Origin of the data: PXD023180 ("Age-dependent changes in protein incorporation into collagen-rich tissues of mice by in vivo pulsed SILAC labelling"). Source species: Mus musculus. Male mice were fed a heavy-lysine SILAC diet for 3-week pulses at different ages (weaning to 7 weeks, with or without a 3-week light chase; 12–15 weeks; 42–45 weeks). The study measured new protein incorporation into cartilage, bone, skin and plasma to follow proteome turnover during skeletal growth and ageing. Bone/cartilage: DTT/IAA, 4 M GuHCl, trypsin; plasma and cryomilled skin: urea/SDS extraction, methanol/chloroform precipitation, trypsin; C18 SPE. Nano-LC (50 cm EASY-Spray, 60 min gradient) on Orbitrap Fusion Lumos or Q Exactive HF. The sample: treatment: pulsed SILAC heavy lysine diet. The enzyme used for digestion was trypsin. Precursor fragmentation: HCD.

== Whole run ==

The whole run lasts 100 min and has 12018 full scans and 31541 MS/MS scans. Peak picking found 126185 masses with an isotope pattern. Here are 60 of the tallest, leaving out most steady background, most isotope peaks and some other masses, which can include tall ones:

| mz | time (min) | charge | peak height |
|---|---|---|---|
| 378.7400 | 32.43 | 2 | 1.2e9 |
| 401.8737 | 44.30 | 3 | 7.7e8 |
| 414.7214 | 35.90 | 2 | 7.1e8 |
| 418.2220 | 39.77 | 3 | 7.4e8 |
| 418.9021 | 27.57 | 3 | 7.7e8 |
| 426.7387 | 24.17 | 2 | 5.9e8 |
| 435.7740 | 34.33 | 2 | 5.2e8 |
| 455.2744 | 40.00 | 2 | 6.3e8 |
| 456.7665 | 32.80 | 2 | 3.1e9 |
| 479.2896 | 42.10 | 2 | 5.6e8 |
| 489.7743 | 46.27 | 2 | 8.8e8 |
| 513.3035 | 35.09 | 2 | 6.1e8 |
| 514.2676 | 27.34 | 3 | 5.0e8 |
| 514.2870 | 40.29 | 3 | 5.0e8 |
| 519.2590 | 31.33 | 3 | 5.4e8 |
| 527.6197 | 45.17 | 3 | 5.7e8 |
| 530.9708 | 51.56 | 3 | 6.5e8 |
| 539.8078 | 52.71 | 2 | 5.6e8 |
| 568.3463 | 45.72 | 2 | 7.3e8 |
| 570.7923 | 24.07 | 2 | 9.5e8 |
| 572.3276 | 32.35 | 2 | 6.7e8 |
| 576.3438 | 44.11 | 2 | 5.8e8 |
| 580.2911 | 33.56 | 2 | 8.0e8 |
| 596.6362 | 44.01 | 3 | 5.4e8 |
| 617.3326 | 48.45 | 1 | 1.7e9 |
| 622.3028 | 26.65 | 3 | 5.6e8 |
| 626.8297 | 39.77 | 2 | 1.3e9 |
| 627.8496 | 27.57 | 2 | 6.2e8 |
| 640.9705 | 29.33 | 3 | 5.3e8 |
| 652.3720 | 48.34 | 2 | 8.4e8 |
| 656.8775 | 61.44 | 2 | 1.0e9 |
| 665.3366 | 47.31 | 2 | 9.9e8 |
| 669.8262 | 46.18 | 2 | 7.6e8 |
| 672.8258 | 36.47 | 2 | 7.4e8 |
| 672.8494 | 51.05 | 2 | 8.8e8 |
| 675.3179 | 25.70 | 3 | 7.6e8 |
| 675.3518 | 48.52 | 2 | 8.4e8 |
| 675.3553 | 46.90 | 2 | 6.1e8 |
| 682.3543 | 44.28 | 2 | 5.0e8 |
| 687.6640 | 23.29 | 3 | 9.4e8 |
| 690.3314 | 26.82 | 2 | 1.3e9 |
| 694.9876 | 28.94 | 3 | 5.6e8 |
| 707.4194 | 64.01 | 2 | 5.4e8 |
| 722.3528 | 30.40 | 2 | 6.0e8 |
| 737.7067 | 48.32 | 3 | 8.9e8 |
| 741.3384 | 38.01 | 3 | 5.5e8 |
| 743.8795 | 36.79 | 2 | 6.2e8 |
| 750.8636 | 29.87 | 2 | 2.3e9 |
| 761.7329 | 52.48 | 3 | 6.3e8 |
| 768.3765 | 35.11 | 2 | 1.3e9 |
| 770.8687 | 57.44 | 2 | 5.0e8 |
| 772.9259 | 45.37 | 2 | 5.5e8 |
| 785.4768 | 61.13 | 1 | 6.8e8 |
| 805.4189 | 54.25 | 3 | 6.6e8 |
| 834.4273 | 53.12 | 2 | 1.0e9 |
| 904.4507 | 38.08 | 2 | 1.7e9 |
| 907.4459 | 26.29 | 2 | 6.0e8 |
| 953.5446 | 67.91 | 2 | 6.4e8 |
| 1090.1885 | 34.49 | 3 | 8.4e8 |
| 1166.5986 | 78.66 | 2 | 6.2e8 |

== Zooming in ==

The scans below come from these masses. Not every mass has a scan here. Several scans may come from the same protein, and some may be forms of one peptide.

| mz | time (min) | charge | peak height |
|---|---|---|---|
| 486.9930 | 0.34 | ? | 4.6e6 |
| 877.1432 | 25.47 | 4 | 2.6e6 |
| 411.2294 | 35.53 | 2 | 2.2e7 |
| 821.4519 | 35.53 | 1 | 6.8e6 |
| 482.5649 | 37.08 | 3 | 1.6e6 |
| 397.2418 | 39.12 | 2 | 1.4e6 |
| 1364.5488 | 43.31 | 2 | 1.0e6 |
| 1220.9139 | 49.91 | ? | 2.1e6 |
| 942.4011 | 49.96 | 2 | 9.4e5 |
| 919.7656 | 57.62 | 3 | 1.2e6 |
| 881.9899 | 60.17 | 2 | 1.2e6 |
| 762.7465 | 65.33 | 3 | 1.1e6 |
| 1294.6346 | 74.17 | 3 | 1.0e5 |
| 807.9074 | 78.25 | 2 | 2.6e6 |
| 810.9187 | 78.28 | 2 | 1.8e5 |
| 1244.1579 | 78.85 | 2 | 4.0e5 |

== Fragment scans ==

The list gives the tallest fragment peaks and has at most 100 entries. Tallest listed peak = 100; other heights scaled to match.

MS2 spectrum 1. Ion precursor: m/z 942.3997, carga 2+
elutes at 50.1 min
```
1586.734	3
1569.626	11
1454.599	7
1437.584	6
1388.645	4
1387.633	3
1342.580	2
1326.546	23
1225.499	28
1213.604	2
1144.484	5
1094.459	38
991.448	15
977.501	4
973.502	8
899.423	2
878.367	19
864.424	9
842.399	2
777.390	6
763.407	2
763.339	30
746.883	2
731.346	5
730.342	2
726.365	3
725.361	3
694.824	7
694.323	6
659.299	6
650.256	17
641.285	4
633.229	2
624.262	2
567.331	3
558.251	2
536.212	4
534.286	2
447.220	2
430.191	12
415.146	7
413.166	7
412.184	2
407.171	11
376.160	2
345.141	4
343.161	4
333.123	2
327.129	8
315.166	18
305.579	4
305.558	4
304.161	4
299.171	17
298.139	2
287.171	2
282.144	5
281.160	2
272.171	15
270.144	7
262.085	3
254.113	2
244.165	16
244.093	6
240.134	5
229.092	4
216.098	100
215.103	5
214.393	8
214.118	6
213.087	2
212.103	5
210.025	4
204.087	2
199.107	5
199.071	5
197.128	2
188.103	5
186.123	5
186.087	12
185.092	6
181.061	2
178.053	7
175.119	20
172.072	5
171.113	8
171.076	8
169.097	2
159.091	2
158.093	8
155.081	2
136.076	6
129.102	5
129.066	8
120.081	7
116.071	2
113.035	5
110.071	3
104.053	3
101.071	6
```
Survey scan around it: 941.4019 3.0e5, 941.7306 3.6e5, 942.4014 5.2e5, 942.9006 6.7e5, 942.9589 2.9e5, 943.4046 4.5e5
Peak labels: 175.119 y1 +R, 304.161 y2 +E, 407.171 y3 +C, 536.212 y4 +E, 650.256 y5 +N, 763.339 y6 +I, 878.367 y7 +D, 991.448 y8 +L, 1094.459 y9 +C, 1225.499 y10 +M, 1326.546 y11 +T, 1454.599 y12 +Q, 1569.626 y13 +D, 216.098 b2 +TN, 315.166 b3 +V, 430.191 b4 +D, 558.251 b5 +Q, 659.299 b6 +T, 158.093 y1-17, 633.229 y5-17, 1437.584 y12-17, 199.071 b2-17, 298.139 b3-17, 412.184 b4-18, 413.166 b4-17, 641.285 b6-18, 188.103 a2, 287.171 a3, 186.123 internal NV-28, 214.118 internal NV, 215.103 internal VD, 244.093 internal DQ, 327.129 internal DQT-18, 343.161 internal VDQ, 345.141 internal DQT, 101.071 immonium Q, 104.053 immonium M
ID: TNVDQTMCLDINECER, 99%
Protein: Fibrillin-1 (Fbn1, Q61554)

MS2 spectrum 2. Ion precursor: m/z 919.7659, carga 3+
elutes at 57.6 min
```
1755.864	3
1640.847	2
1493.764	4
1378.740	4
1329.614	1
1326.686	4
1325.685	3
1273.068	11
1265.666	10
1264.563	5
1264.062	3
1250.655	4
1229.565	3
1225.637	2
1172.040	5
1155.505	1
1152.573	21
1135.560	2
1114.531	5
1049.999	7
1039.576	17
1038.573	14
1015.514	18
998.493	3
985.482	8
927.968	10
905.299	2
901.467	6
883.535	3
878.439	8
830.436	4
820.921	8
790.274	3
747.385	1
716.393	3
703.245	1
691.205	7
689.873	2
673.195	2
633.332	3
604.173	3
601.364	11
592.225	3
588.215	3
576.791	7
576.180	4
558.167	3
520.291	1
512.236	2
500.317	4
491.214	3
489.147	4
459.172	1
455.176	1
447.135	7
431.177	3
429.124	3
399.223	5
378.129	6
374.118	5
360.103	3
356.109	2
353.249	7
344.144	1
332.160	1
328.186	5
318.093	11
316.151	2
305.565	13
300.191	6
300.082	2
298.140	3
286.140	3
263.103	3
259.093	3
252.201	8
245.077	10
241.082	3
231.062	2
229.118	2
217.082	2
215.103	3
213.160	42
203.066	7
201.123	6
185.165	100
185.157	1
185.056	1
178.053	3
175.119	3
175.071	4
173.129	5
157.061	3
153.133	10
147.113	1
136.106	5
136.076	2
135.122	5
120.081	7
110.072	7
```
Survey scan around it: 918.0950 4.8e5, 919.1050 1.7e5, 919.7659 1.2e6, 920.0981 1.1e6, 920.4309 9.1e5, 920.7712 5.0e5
Peak labels: 153.133 y1 +K[Label:13C(6)], 252.201 y2 +V, 353.249 y3 +T, 500.317 y4 +F, 601.364 y5 +T, 716.393 y6 +D, 830.436 y7 +N, 901.467 y8 +A, 1015.514 y9 +N, 1152.573 y10 +H, 576.791 y10(2+), 1265.666 y11 +I, 633.332 y11(2+), 1378.740 y12 +I, 689.873 y12(2+), 1493.764 y13 +D, 747.385 y13(2+), 1640.847 y14 +F, 820.921 y14(2+), 1755.864 y15 +D, 878.439 y15(2+), 927.968 y16(2+) +V, 985.482 y17(2+) +D, 1049.999 y18(2+) +E, 1114.531 y19(2+) +E, 1172.040 y20(2+) +D, 1273.068 y22(2+) +SD, 1329.614 y23(2+) +L, 213.160 b2 +VL, 300.191 b3 +S, 135.122 y1-18, 136.106 y1-17, 998.493 y9-17, 1264.062 y22-18(2+), 512.236 b5-18, 185.165 a2, 173.129 internal LS-28, 175.071 internal SD-28, 185.056 internal SD-18, 201.123 internal LS, 203.066 internal SD, 215.103 internal DV, 217.082 internal DT, 229.118 internal DI, 231.062 internal DD, 241.082 internal EE-18, 245.077 internal DE, 259.093 internal EE, 263.103 internal DF, 298.140 internal LSD-18, 300.082 internal SDD-18, 316.151 internal LSD, 318.093 internal SDD, 344.144 internal EDV, 356.109 internal DEE-18, 360.103 internal DDE, 374.118 internal DEE, 378.129 internal DFD, 431.177 internal LSDD, 447.135 internal SDDE, 459.172 internal EDVD, 489.147 internal DDEE, 491.214 internal DFDI, 110.072 immonium H, 120.081 immonium F, 1264.563 y22-18(2+) isotope
ID: VLSDDEEDVDFDIIHNANDTFTVK[Label:13C(6)], 99%
Protein: Filamin-B (Flnb, Q80X90)

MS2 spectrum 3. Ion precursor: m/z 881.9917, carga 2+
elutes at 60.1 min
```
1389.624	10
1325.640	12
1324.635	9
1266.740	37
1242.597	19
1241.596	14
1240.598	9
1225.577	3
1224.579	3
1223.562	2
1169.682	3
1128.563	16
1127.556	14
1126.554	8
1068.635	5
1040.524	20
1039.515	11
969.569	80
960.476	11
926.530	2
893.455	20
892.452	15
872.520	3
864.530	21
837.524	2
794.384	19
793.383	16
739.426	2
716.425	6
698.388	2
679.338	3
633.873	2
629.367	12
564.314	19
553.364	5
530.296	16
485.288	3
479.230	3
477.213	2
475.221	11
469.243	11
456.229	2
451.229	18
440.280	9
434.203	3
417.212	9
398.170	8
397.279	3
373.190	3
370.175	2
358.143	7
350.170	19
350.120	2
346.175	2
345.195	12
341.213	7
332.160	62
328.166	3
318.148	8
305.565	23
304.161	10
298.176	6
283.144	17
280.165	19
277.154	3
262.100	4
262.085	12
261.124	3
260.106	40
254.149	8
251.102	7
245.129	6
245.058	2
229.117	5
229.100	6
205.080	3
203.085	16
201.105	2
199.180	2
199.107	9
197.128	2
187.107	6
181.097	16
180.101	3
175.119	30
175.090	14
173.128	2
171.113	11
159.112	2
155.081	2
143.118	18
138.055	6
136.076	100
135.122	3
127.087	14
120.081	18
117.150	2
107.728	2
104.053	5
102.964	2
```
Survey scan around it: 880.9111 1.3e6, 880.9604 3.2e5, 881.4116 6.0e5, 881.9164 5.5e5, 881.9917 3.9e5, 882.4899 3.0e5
Peak labels: 341.213 y3 +STK[Label:13C(6)], 440.280 y4 +V, 553.364 y5 +I, 716.425 y6 +Y, 872.520 y8 +GV, 969.569 y9 +P, 485.288 y9(2+), 1068.635 y10 +V, 1169.682 y11 +T, 1266.740 y12 +P, 633.873 y12(2+), 187.107 b2 +VS, 350.170 b3 +Y, 135.122 y1-18, 332.160 b3-18, 479.230 b4-18, 159.112 a2, 254.149 internal VPG, 280.165 internal PTV-18, 298.176 internal PTV, 328.166 internal FPT-18, 346.175 internal FPT, 398.170 internal SYF, 417.212 internal PGVY, 530.296 internal PGVYI, 629.367 internal PGVYIV, 120.081 immonium F, 136.076 immonium Y
ID: VSYFPTVPGVYIVSTK[Label:13C(6)], 99%
Protein: Filamin-B (Flnb, Q80X90)

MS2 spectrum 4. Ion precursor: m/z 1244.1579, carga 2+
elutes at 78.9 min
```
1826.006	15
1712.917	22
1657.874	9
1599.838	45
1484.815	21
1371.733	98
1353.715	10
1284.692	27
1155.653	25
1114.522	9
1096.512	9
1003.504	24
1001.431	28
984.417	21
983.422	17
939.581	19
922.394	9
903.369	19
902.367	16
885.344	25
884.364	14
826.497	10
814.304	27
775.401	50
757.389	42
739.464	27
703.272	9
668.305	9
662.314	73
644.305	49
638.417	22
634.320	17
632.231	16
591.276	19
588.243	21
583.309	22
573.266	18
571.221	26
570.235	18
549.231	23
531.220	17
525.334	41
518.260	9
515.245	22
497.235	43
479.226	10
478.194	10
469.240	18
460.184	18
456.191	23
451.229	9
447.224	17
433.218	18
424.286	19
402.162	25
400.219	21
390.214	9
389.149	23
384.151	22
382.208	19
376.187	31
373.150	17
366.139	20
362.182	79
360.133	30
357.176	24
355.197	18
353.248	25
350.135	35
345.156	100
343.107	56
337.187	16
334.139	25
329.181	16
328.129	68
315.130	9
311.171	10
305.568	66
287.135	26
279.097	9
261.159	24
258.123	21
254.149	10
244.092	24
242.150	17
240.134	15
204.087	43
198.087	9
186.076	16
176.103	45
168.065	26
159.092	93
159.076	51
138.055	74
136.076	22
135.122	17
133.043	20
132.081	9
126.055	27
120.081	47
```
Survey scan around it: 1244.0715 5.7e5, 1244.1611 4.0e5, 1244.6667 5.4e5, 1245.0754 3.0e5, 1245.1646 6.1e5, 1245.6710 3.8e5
Peak labels: 353.248 y3 +SIK[Label:13C(6)], 424.286 y4 +A, 525.334 y5 +T, 638.417 y6 +L, 739.464 y7 +T, 826.497 y8 +S, 939.581 y9 +L, 1155.653 y11 +TD, 1284.692 y12 +E, 1371.733 y13 +S, 1484.815 y14 +I, 1599.838 y15 +D, 1712.917 y16 +L, 1826.006 y17 +L, 329.181 b4, 400.219 b5 +A, 515.245 b6 +D, 662.314 b7 +F, 775.401 b8 +L, 1003.504 b10 +LD, 135.122 y1-18, 1353.715 y13-18, 240.134 b3-18, 311.171 b4-18, 382.208 b5-18, 497.235 b6-18, 644.305 b7-18, 757.389 b8-18, 634.320 a7, 287.135 internal GSAA, 334.139 internal ADF, 376.187 internal DFL, 447.224 internal ADFL, 120.081 immonium F
ID: LGSAADFLLDISETDLSTLTASIK[Label:13C(6)], 99%
Protein: Filamin-B (Flnb, Q80X90)

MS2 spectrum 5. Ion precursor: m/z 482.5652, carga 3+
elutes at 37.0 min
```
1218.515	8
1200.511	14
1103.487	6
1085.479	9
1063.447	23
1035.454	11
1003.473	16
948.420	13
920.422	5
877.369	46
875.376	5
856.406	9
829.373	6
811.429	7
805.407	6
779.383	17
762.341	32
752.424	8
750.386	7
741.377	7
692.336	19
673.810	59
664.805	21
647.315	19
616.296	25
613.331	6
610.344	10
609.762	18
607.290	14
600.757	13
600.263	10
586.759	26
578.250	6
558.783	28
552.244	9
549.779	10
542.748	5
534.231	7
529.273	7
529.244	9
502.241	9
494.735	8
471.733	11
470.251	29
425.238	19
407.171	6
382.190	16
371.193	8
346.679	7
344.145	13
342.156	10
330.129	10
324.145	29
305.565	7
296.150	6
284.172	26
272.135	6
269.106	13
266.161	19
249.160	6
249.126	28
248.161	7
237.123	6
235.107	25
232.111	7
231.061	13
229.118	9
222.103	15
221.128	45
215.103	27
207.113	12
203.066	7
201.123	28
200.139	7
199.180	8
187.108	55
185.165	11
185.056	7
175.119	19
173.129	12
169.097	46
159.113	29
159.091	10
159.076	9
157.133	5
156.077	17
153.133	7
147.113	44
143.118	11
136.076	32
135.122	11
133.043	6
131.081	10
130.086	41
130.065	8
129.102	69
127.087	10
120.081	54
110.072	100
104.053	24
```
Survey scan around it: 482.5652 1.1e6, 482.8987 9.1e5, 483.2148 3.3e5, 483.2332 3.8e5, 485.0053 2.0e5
Peak labels: 147.113 y1 +K, 284.172 y2 +H, 470.251 y3 +W, 741.377 y5 +RD, 371.193 y5(2+), 856.406 y6 +D, 1003.473 y7 +F, 502.241 y7(2+), 558.783 y8(2+) +L, 616.296 y9(2+) +D, 673.810 y10(2+) +D, 215.103 b2 +VD, 330.129 b3 +D, 129.102 y1-18, 130.086 y1-17, 266.161 y2-18, 549.779 y8-18(2+), 607.290 y9-18(2+), 664.805 y10-18(2+), 187.108 a2, 344.145 internal DDL, 534.231 internal FDRD, 110.072 immonium H, 120.081 immonium F, 159.091 immonium W
ID: VDDLFDRDWHK, 99%
Protein: Collagen, type XXII, alpha 1 (Col22a1, E9Q7P1)

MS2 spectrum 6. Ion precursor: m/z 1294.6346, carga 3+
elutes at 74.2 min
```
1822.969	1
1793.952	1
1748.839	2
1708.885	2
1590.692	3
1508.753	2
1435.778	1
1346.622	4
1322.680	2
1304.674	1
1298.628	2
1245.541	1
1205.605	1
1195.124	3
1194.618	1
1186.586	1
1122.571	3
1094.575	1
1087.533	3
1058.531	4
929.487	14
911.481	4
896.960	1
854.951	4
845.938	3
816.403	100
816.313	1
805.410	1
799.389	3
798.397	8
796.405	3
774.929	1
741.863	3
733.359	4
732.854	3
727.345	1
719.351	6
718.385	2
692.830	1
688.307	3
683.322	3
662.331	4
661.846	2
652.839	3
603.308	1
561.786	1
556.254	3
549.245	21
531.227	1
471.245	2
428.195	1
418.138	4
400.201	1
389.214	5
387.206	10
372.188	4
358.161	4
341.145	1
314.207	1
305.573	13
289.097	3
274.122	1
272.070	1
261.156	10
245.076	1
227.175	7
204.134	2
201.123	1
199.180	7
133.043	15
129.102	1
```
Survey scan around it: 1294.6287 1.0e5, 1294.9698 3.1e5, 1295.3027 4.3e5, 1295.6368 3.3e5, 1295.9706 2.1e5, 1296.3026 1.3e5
Peak labels: 204.134 y2 +GK, 261.156 y3 +G, 389.214 y4 +Q, 549.245 y5 +C[Carbamidomethyl], 662.331 y6 +L, 719.351 y7 +G, 816.403 y8 +P, 929.487 y9 +L, 1058.531 y10 +E, 1186.586 y11 +Q, 1346.622 y12 +C[Carbamidomethyl], 1590.692 y14 +DE, 227.175 b2 +IL, 387.206 b3 +C[Carbamidomethyl], 727.345 b7, 1087.533 b10 +GFR, 1298.628 b12 +PN, 1508.753 b14 +PI, 805.410 b15(2+) +T, 1708.885 b16 +V, 854.951 b16(2+), 911.481 b17(2+) +I, 129.102 y1-18, 372.188 y4-17, 796.405 b15-18(2+), 845.938 b16-18(2+), 1195.124 b22-18(2+), 199.180 a2, 201.123 internal TV, 245.076 internal ED, 274.122 internal LC[Carbamidomethyl], 289.097 internal C[Carbamidomethyl]Q, 314.207 internal ITV, 341.145 internal PGGE, 358.161 internal LED, 418.138 internal EC[Carbamidomethyl]Q, 428.195 internal LC[Carbamidomethyl]PG, 471.245 internal ILED, 531.227 internal C[Carbamidomethyl]QEL, 556.254 internal PGLC[Carbamidomethyl]Q, 133.043 immonium C(cam)
ID: ILC[Carbamidomethyl]PGGEGFRPNPITVILEDIDEC[Carbamidomethyl]QELPGLC[Carbamidomethyl]QGGK, 99%
Protein: Fibrillin-1 (Fbn1, Q61554)

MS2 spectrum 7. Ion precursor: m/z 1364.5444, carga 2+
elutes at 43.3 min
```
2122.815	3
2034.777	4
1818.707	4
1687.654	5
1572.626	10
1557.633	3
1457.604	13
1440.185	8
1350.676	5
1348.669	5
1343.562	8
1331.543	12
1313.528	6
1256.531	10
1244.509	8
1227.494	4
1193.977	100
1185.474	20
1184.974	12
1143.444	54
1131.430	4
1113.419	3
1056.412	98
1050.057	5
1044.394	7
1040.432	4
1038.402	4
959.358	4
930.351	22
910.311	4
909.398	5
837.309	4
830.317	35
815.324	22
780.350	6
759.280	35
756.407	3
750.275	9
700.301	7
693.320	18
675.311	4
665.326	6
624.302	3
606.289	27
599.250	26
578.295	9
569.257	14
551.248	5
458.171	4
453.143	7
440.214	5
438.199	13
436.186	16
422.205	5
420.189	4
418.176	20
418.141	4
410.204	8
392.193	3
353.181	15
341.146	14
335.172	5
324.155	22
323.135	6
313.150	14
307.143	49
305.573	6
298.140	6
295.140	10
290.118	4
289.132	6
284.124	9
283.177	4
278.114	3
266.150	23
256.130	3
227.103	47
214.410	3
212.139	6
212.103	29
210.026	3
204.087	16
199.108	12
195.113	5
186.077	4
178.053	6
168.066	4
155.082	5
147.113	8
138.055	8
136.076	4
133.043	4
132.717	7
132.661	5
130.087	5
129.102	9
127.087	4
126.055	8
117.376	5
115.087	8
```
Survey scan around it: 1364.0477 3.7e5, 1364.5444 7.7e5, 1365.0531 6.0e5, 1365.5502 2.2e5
Peak labels: 147.113 y1 +K, 307.143 y2 +C[Carbamidomethyl], 436.186 y3 +E, 599.250 y4 +Y, 759.280 y5 +C[Carbamidomethyl], 830.317 y6 +A, 959.358 y7 +E, 1056.412 y8 +P, 1143.444 y9 +S, 1256.531 y10 +L, 1343.562 y11 +S, 1457.604 y12 +N, 1572.626 y13 +D, 1687.654 y14 +D, 1818.707 y15 +M, 2034.777 y17 +SE, 1193.977 y21(2+), 212.103 b3 +GGP, 341.146 b4 +E, 438.199 b5 +P, 606.289 b7 +PA, 693.320 b8 +S, 780.350 b9 +S, 909.398 b10 +E, 1040.432 b11 +M, 129.102 y1-18, 130.087 y1-17, 289.132 y2-18, 290.118 y2-17, 418.176 y3-18, 1038.402 y8-18, 1184.974 y21-18(2+), 1185.474 y21-17(2+), 323.135 b4-18, 420.189 b5-18, 675.311 b8-18, 313.150 a4, 410.204 a5, 578.295 a7, 665.326 a8, 127.087 internal GP-28, 155.082 internal GP, 195.113 internal PP, 199.108 internal PE-28, 227.103 internal PE, 256.130 internal PAS, 266.150 internal PPA, 284.124 internal GPE, 298.140 internal PEA, 324.155 internal PEP, 353.181 internal PPAS, 440.214 internal PPASS, 453.143 internal C[Carbamidomethyl]YE, 458.171 internal PEAC[Carbamidomethyl], 569.257 internal PPASSE, 750.275 internal PEAC[Carbamidomethyl]YE, 133.043 immonium C(cam), 136.076 immonium Y
ID: GGPEPPASSEMDDNSLSPEAC[Carbamidomethyl]YEC[Carbamidomethyl]K isolated at M+1, 90%
Protein: Fibrillin-1 (Fbn1, Q61554)

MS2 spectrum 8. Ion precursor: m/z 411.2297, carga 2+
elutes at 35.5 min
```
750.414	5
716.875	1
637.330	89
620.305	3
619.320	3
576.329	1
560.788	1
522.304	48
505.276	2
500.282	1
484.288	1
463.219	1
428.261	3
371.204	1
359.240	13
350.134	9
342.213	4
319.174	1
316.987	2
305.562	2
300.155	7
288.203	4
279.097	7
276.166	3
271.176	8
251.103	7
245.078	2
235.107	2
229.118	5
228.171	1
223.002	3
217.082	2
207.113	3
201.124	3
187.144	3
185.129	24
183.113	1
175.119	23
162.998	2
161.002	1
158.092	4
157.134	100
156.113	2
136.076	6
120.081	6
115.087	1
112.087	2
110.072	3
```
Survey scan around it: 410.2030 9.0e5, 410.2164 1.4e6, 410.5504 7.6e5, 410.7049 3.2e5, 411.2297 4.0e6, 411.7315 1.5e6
Peak labels: 175.119 y1 +R, 522.304 y4 +FLS, 637.330 y5 +D, 750.414 y6 +L, 185.129 b2 +AL, 300.155 b3 +D, 158.092 y1-17, 505.276 y4-17, 619.320 y5-18, 620.305 y5-17, 157.134 a2, 183.113 internal LS-18, 201.124 internal LS, 229.118 internal LD, 463.219 internal DFLS, 112.087 immonium R-17, 120.081 immonium F
ID: ALDFLSR, 85%; else ALADYIR, 5%
The evidence is split between these peptides.
Protein: Breast cancer type 2 susceptibility protein homolog (Brca2, P97929)

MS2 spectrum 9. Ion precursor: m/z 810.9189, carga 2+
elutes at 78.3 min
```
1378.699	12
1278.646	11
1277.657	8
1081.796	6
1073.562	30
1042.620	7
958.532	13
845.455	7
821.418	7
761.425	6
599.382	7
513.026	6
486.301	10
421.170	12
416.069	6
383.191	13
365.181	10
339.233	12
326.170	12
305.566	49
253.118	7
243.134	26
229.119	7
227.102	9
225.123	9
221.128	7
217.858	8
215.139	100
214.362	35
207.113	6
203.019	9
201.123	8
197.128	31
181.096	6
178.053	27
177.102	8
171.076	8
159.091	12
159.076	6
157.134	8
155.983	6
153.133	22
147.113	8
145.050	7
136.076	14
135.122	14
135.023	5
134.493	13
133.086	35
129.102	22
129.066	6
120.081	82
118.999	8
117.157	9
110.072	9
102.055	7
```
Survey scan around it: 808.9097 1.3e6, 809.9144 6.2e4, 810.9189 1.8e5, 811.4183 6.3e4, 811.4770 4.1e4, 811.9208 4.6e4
Peak labels: 153.133 y1 +K[Label:13C(6)], 339.233 y3 +SV, 486.301 y4 +F, 599.382 y5 +L, 845.455 y7 +MD, 958.532 y8 +L, 1073.562 y9 +D, 1277.657 y11 +GF, 1378.699 y12 +T, 243.134 b2 +EI, 135.122 y1-18, 225.123 b2-18, 326.170 b3-18, 383.191 b4-18, 102.055 a1, 215.139 a2, 159.076 internal TG, 201.123 internal DL-28, 229.119 internal DL, 421.170 internal TGFD, 120.081 immonium F, 1278.646 y11 isotope
ID: EITGFDLMDLFSVK[Label:13C(6)], 99%
Protein: Collagen, type XXII, alpha 1 (Col22a1, E9Q7P1)

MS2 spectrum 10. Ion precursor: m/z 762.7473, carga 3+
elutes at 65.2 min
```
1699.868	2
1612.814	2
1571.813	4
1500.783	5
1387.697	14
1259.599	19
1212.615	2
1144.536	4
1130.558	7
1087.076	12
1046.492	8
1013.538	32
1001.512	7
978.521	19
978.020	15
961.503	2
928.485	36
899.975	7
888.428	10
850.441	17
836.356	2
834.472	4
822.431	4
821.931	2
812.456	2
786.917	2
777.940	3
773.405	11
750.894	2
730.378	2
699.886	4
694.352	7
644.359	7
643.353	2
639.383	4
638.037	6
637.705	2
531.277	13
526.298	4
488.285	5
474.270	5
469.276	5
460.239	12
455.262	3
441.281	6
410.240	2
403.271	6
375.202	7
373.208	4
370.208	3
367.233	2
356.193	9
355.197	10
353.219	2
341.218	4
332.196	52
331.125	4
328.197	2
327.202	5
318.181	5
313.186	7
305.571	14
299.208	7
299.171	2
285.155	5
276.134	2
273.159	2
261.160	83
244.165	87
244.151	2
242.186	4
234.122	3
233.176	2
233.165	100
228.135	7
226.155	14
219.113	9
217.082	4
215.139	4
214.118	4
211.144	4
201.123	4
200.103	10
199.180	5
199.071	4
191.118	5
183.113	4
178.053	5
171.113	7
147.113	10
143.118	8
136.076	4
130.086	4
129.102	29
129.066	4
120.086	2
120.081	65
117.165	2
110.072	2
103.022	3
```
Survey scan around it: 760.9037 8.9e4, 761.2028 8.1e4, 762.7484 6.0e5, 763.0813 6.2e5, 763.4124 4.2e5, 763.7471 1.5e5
Peak labels: 147.113 y1 +K, 244.165 y2 +P, 373.208 y3 +E, 460.239 y4 +S, 531.277 y5 +A, 773.405 y7 +EI, 888.428 y8 +D, 1001.512 y9 +L, 1130.558 y10 +E, 1259.599 y11 +E, 1387.697 y12 +K, 694.352 y12(2+), 1500.783 y13 +L, 750.894 y13(2+), 1571.813 y14 +A, 1699.868 y16 +GA, 850.441 y16(2+), 899.975 y17(2+) +V, 928.485 y18(2+) +G, 978.020 y19(2+) +V, 1013.538 y20(2+) +A, 1087.076 y21(2+) +F, 261.160 b2 +IF, 332.196 b3 +A, 488.285 b5 +VG, 821.931 b16(2+), 129.102 y1-18, 130.086 y1-17, 226.155 y2-18, 355.197 y3-18, 233.165 a2, 129.066 internal GA, 143.118 internal AV-28, 171.113 internal AV, 191.118 internal FA-28, 199.071 internal SE-18, 200.103 internal GAA, 214.118 internal GVG, 217.082 internal SE, 219.113 internal FA, 228.135 internal AVG, 242.186 internal LK, 285.155 internal GVGA, 299.171 internal VGAA, 313.186 internal VGVG, 318.181 internal FAV, 327.202 internal AVGV, 375.202 internal FAVG, 120.081 immonium F, 822.431 b16(2+) isotope, 978.521 y19(2+) isotope
ID: IFAVGVGAALKEELDEIASEPK, 99%
Protein: Collagen, type XXII, alpha 1 (Col22a1, E9Q7P1)

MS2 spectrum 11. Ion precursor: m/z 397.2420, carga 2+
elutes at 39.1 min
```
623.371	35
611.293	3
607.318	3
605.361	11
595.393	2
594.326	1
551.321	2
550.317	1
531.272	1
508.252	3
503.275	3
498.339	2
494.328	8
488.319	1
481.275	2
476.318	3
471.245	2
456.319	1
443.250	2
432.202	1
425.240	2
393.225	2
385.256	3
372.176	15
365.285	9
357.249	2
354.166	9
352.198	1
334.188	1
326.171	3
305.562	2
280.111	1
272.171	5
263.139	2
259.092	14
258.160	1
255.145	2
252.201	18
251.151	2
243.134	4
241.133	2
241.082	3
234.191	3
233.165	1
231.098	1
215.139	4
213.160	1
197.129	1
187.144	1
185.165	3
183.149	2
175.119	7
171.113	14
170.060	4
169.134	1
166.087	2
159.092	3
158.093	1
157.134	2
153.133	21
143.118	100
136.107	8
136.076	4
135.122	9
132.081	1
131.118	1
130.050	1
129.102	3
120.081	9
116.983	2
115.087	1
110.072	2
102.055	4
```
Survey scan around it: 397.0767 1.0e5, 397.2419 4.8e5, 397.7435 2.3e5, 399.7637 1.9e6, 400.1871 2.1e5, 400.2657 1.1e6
Peak labels: 153.133 y1 +K[Label:13C(6)], 252.201 y2 +V, 365.285 y3 +L, 494.328 y4 +E, 623.371 y5 +E, 171.113 b2 +GL, 135.122 y1-18, 136.107 y1-17, 234.191 y2-18, 476.318 y4-18, 605.361 y5-18, 143.118 a2, 185.165 internal LV-28, 213.160 internal LV, 215.139 internal LE-28, 231.098 internal EE-28, 241.082 internal EE-18, 243.134 internal LE, 259.092 internal EE, 354.166 internal LEE-18, 372.176 internal LEE, 471.245 internal EELV, 102.055 immonium E
ID: GLEELVK[Label:13C(6)], 99%
Protein: Filamin-B (Flnb, Q80X90)

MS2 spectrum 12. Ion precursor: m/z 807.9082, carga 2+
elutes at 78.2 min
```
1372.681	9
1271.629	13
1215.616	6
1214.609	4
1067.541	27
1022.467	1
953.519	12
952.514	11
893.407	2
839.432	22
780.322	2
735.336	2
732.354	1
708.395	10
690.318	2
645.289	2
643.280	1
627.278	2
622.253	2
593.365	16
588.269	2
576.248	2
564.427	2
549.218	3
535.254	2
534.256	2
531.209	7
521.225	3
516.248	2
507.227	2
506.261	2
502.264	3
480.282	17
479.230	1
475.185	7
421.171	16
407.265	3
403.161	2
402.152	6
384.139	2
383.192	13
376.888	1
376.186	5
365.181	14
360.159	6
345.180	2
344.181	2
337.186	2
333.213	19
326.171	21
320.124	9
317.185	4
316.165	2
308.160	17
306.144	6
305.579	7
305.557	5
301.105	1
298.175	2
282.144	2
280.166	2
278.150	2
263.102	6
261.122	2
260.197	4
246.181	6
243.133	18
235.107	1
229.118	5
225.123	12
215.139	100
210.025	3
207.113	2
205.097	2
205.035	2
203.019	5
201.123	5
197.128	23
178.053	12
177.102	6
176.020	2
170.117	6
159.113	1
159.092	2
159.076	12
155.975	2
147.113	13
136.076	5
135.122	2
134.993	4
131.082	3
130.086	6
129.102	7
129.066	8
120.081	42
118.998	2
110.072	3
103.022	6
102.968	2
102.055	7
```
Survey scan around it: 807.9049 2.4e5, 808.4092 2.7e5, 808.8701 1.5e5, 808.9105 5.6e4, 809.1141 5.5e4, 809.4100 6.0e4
Against scan 9, this peptide measures about 6.02 Da lighter. The peaks in common include that scan's b2. Moved by the same mass: scan 9's y1 to 147.113, y3 to 333.213, y4 to 480.282, y5 to 593.365, y7 to 839.432.
Peak labels: 147.113 y1 +K, 246.181 y2 +V, 333.213 y3 +S, 480.282 y4 +F, 593.365 y5 +L, 708.395 y6 +D, 839.432 y7 +M, 952.514 y8 +L, 1067.541 y9 +D, 1214.609 y10 +F, 1271.629 y11 +G, 1372.681 y12 +T, 243.133 b2 +EI, 344.181 b3 +T, 129.102 y1-18, 130.086 y1-17, 225.123 b2-18, 326.171 b3-18, 383.192 b4-18, 645.289 b6-18, 102.055 a1, 215.139 a2, 131.082 internal TG-28, 159.076 internal TG, 177.102 internal GF-28, 201.123 internal DL-28, 205.097 internal GF, 207.113 internal FS-28, 229.118 internal DL, 235.107 internal FS, 263.102 internal FD, 306.144 internal TGF, 320.124 internal GFD, 360.159 internal DLM, 376.186 internal FDL, 421.171 internal TGFD, 475.185 internal DLMD, 507.227 internal FDLM, 120.081 immonium F, 953.519 y8 isotope, 1215.616 y10 isotope
ID: EITGFDLMDLFSVK, 99%
Protein: Collagen, type XXII, alpha 1 (Col22a1, E9Q7P1)

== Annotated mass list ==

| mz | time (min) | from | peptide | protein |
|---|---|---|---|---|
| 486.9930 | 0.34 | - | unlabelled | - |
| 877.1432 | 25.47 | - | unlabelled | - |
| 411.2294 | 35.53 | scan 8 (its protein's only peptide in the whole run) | ALDFLSR | Brca2 (rests on one peptide) |
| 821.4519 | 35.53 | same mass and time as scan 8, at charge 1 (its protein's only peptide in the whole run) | ALDFLSR | Brca2 (rests on one peptide) |
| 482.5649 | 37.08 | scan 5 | VDDLFDRDWHK | Col22a1 |
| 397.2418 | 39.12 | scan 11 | GLEELVK[Label:13C(6)] | Flnb |
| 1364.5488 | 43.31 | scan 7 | GGPEPPASSEMDDNSLSPEAC[Carbamidomethyl]YEC[Carbamidomethyl]K isolated at M+1 | Fbn1 |
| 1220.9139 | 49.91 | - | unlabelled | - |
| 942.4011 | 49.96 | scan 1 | TNVDQTMCLDINECER | Fbn1 |
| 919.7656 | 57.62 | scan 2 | VLSDDEEDVDFDIIHNANDTFTVK[Label:13C(6)] | Flnb |
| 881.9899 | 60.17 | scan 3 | VSYFPTVPGVYIVSTK[Label:13C(6)] | Flnb |
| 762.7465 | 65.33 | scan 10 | IFAVGVGAALKEELDEIASEPK | Col22a1 |
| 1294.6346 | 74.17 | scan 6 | ILC[Carbamidomethyl]PGGEGFRPNPITVILEDIDEC[Carbamidomethyl]QELPGLC[Carbamidomethyl]QGGK | Fbn1 |
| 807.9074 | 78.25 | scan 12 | EITGFDLMDLFSVK | Col22a1 |
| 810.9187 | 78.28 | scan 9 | EITGFDLMDLFSVK[Label:13C(6)] | Col22a1 |
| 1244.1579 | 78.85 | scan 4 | LGSAADFLLDISETDLSTLTASIK[Label:13C(6)] | Flnb |

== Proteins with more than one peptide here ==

- Scans 1, 6 and 7: 3 peptides of Fibrillin-1 (Fbn1, Q61554). These scans cover residues 1589-1623, 1884-1899 and 2697-2721 of its 2873 residues.
- Scans 2, 3, 4 and 11: 4 peptides of Filamin-B (Flnb, Q80X90). These scans cover residues 496-502, 787-810, 1920-1943 and 2059-2074 of its 2602 residues.
- Scans 5, 9, 10 and 12: 3 peptides of Collagen, type XXII, alpha 1 (Col22a1, E9Q7P1). These scans cover residues 181-202, 251-264 and 365-375 of its 1613 residues.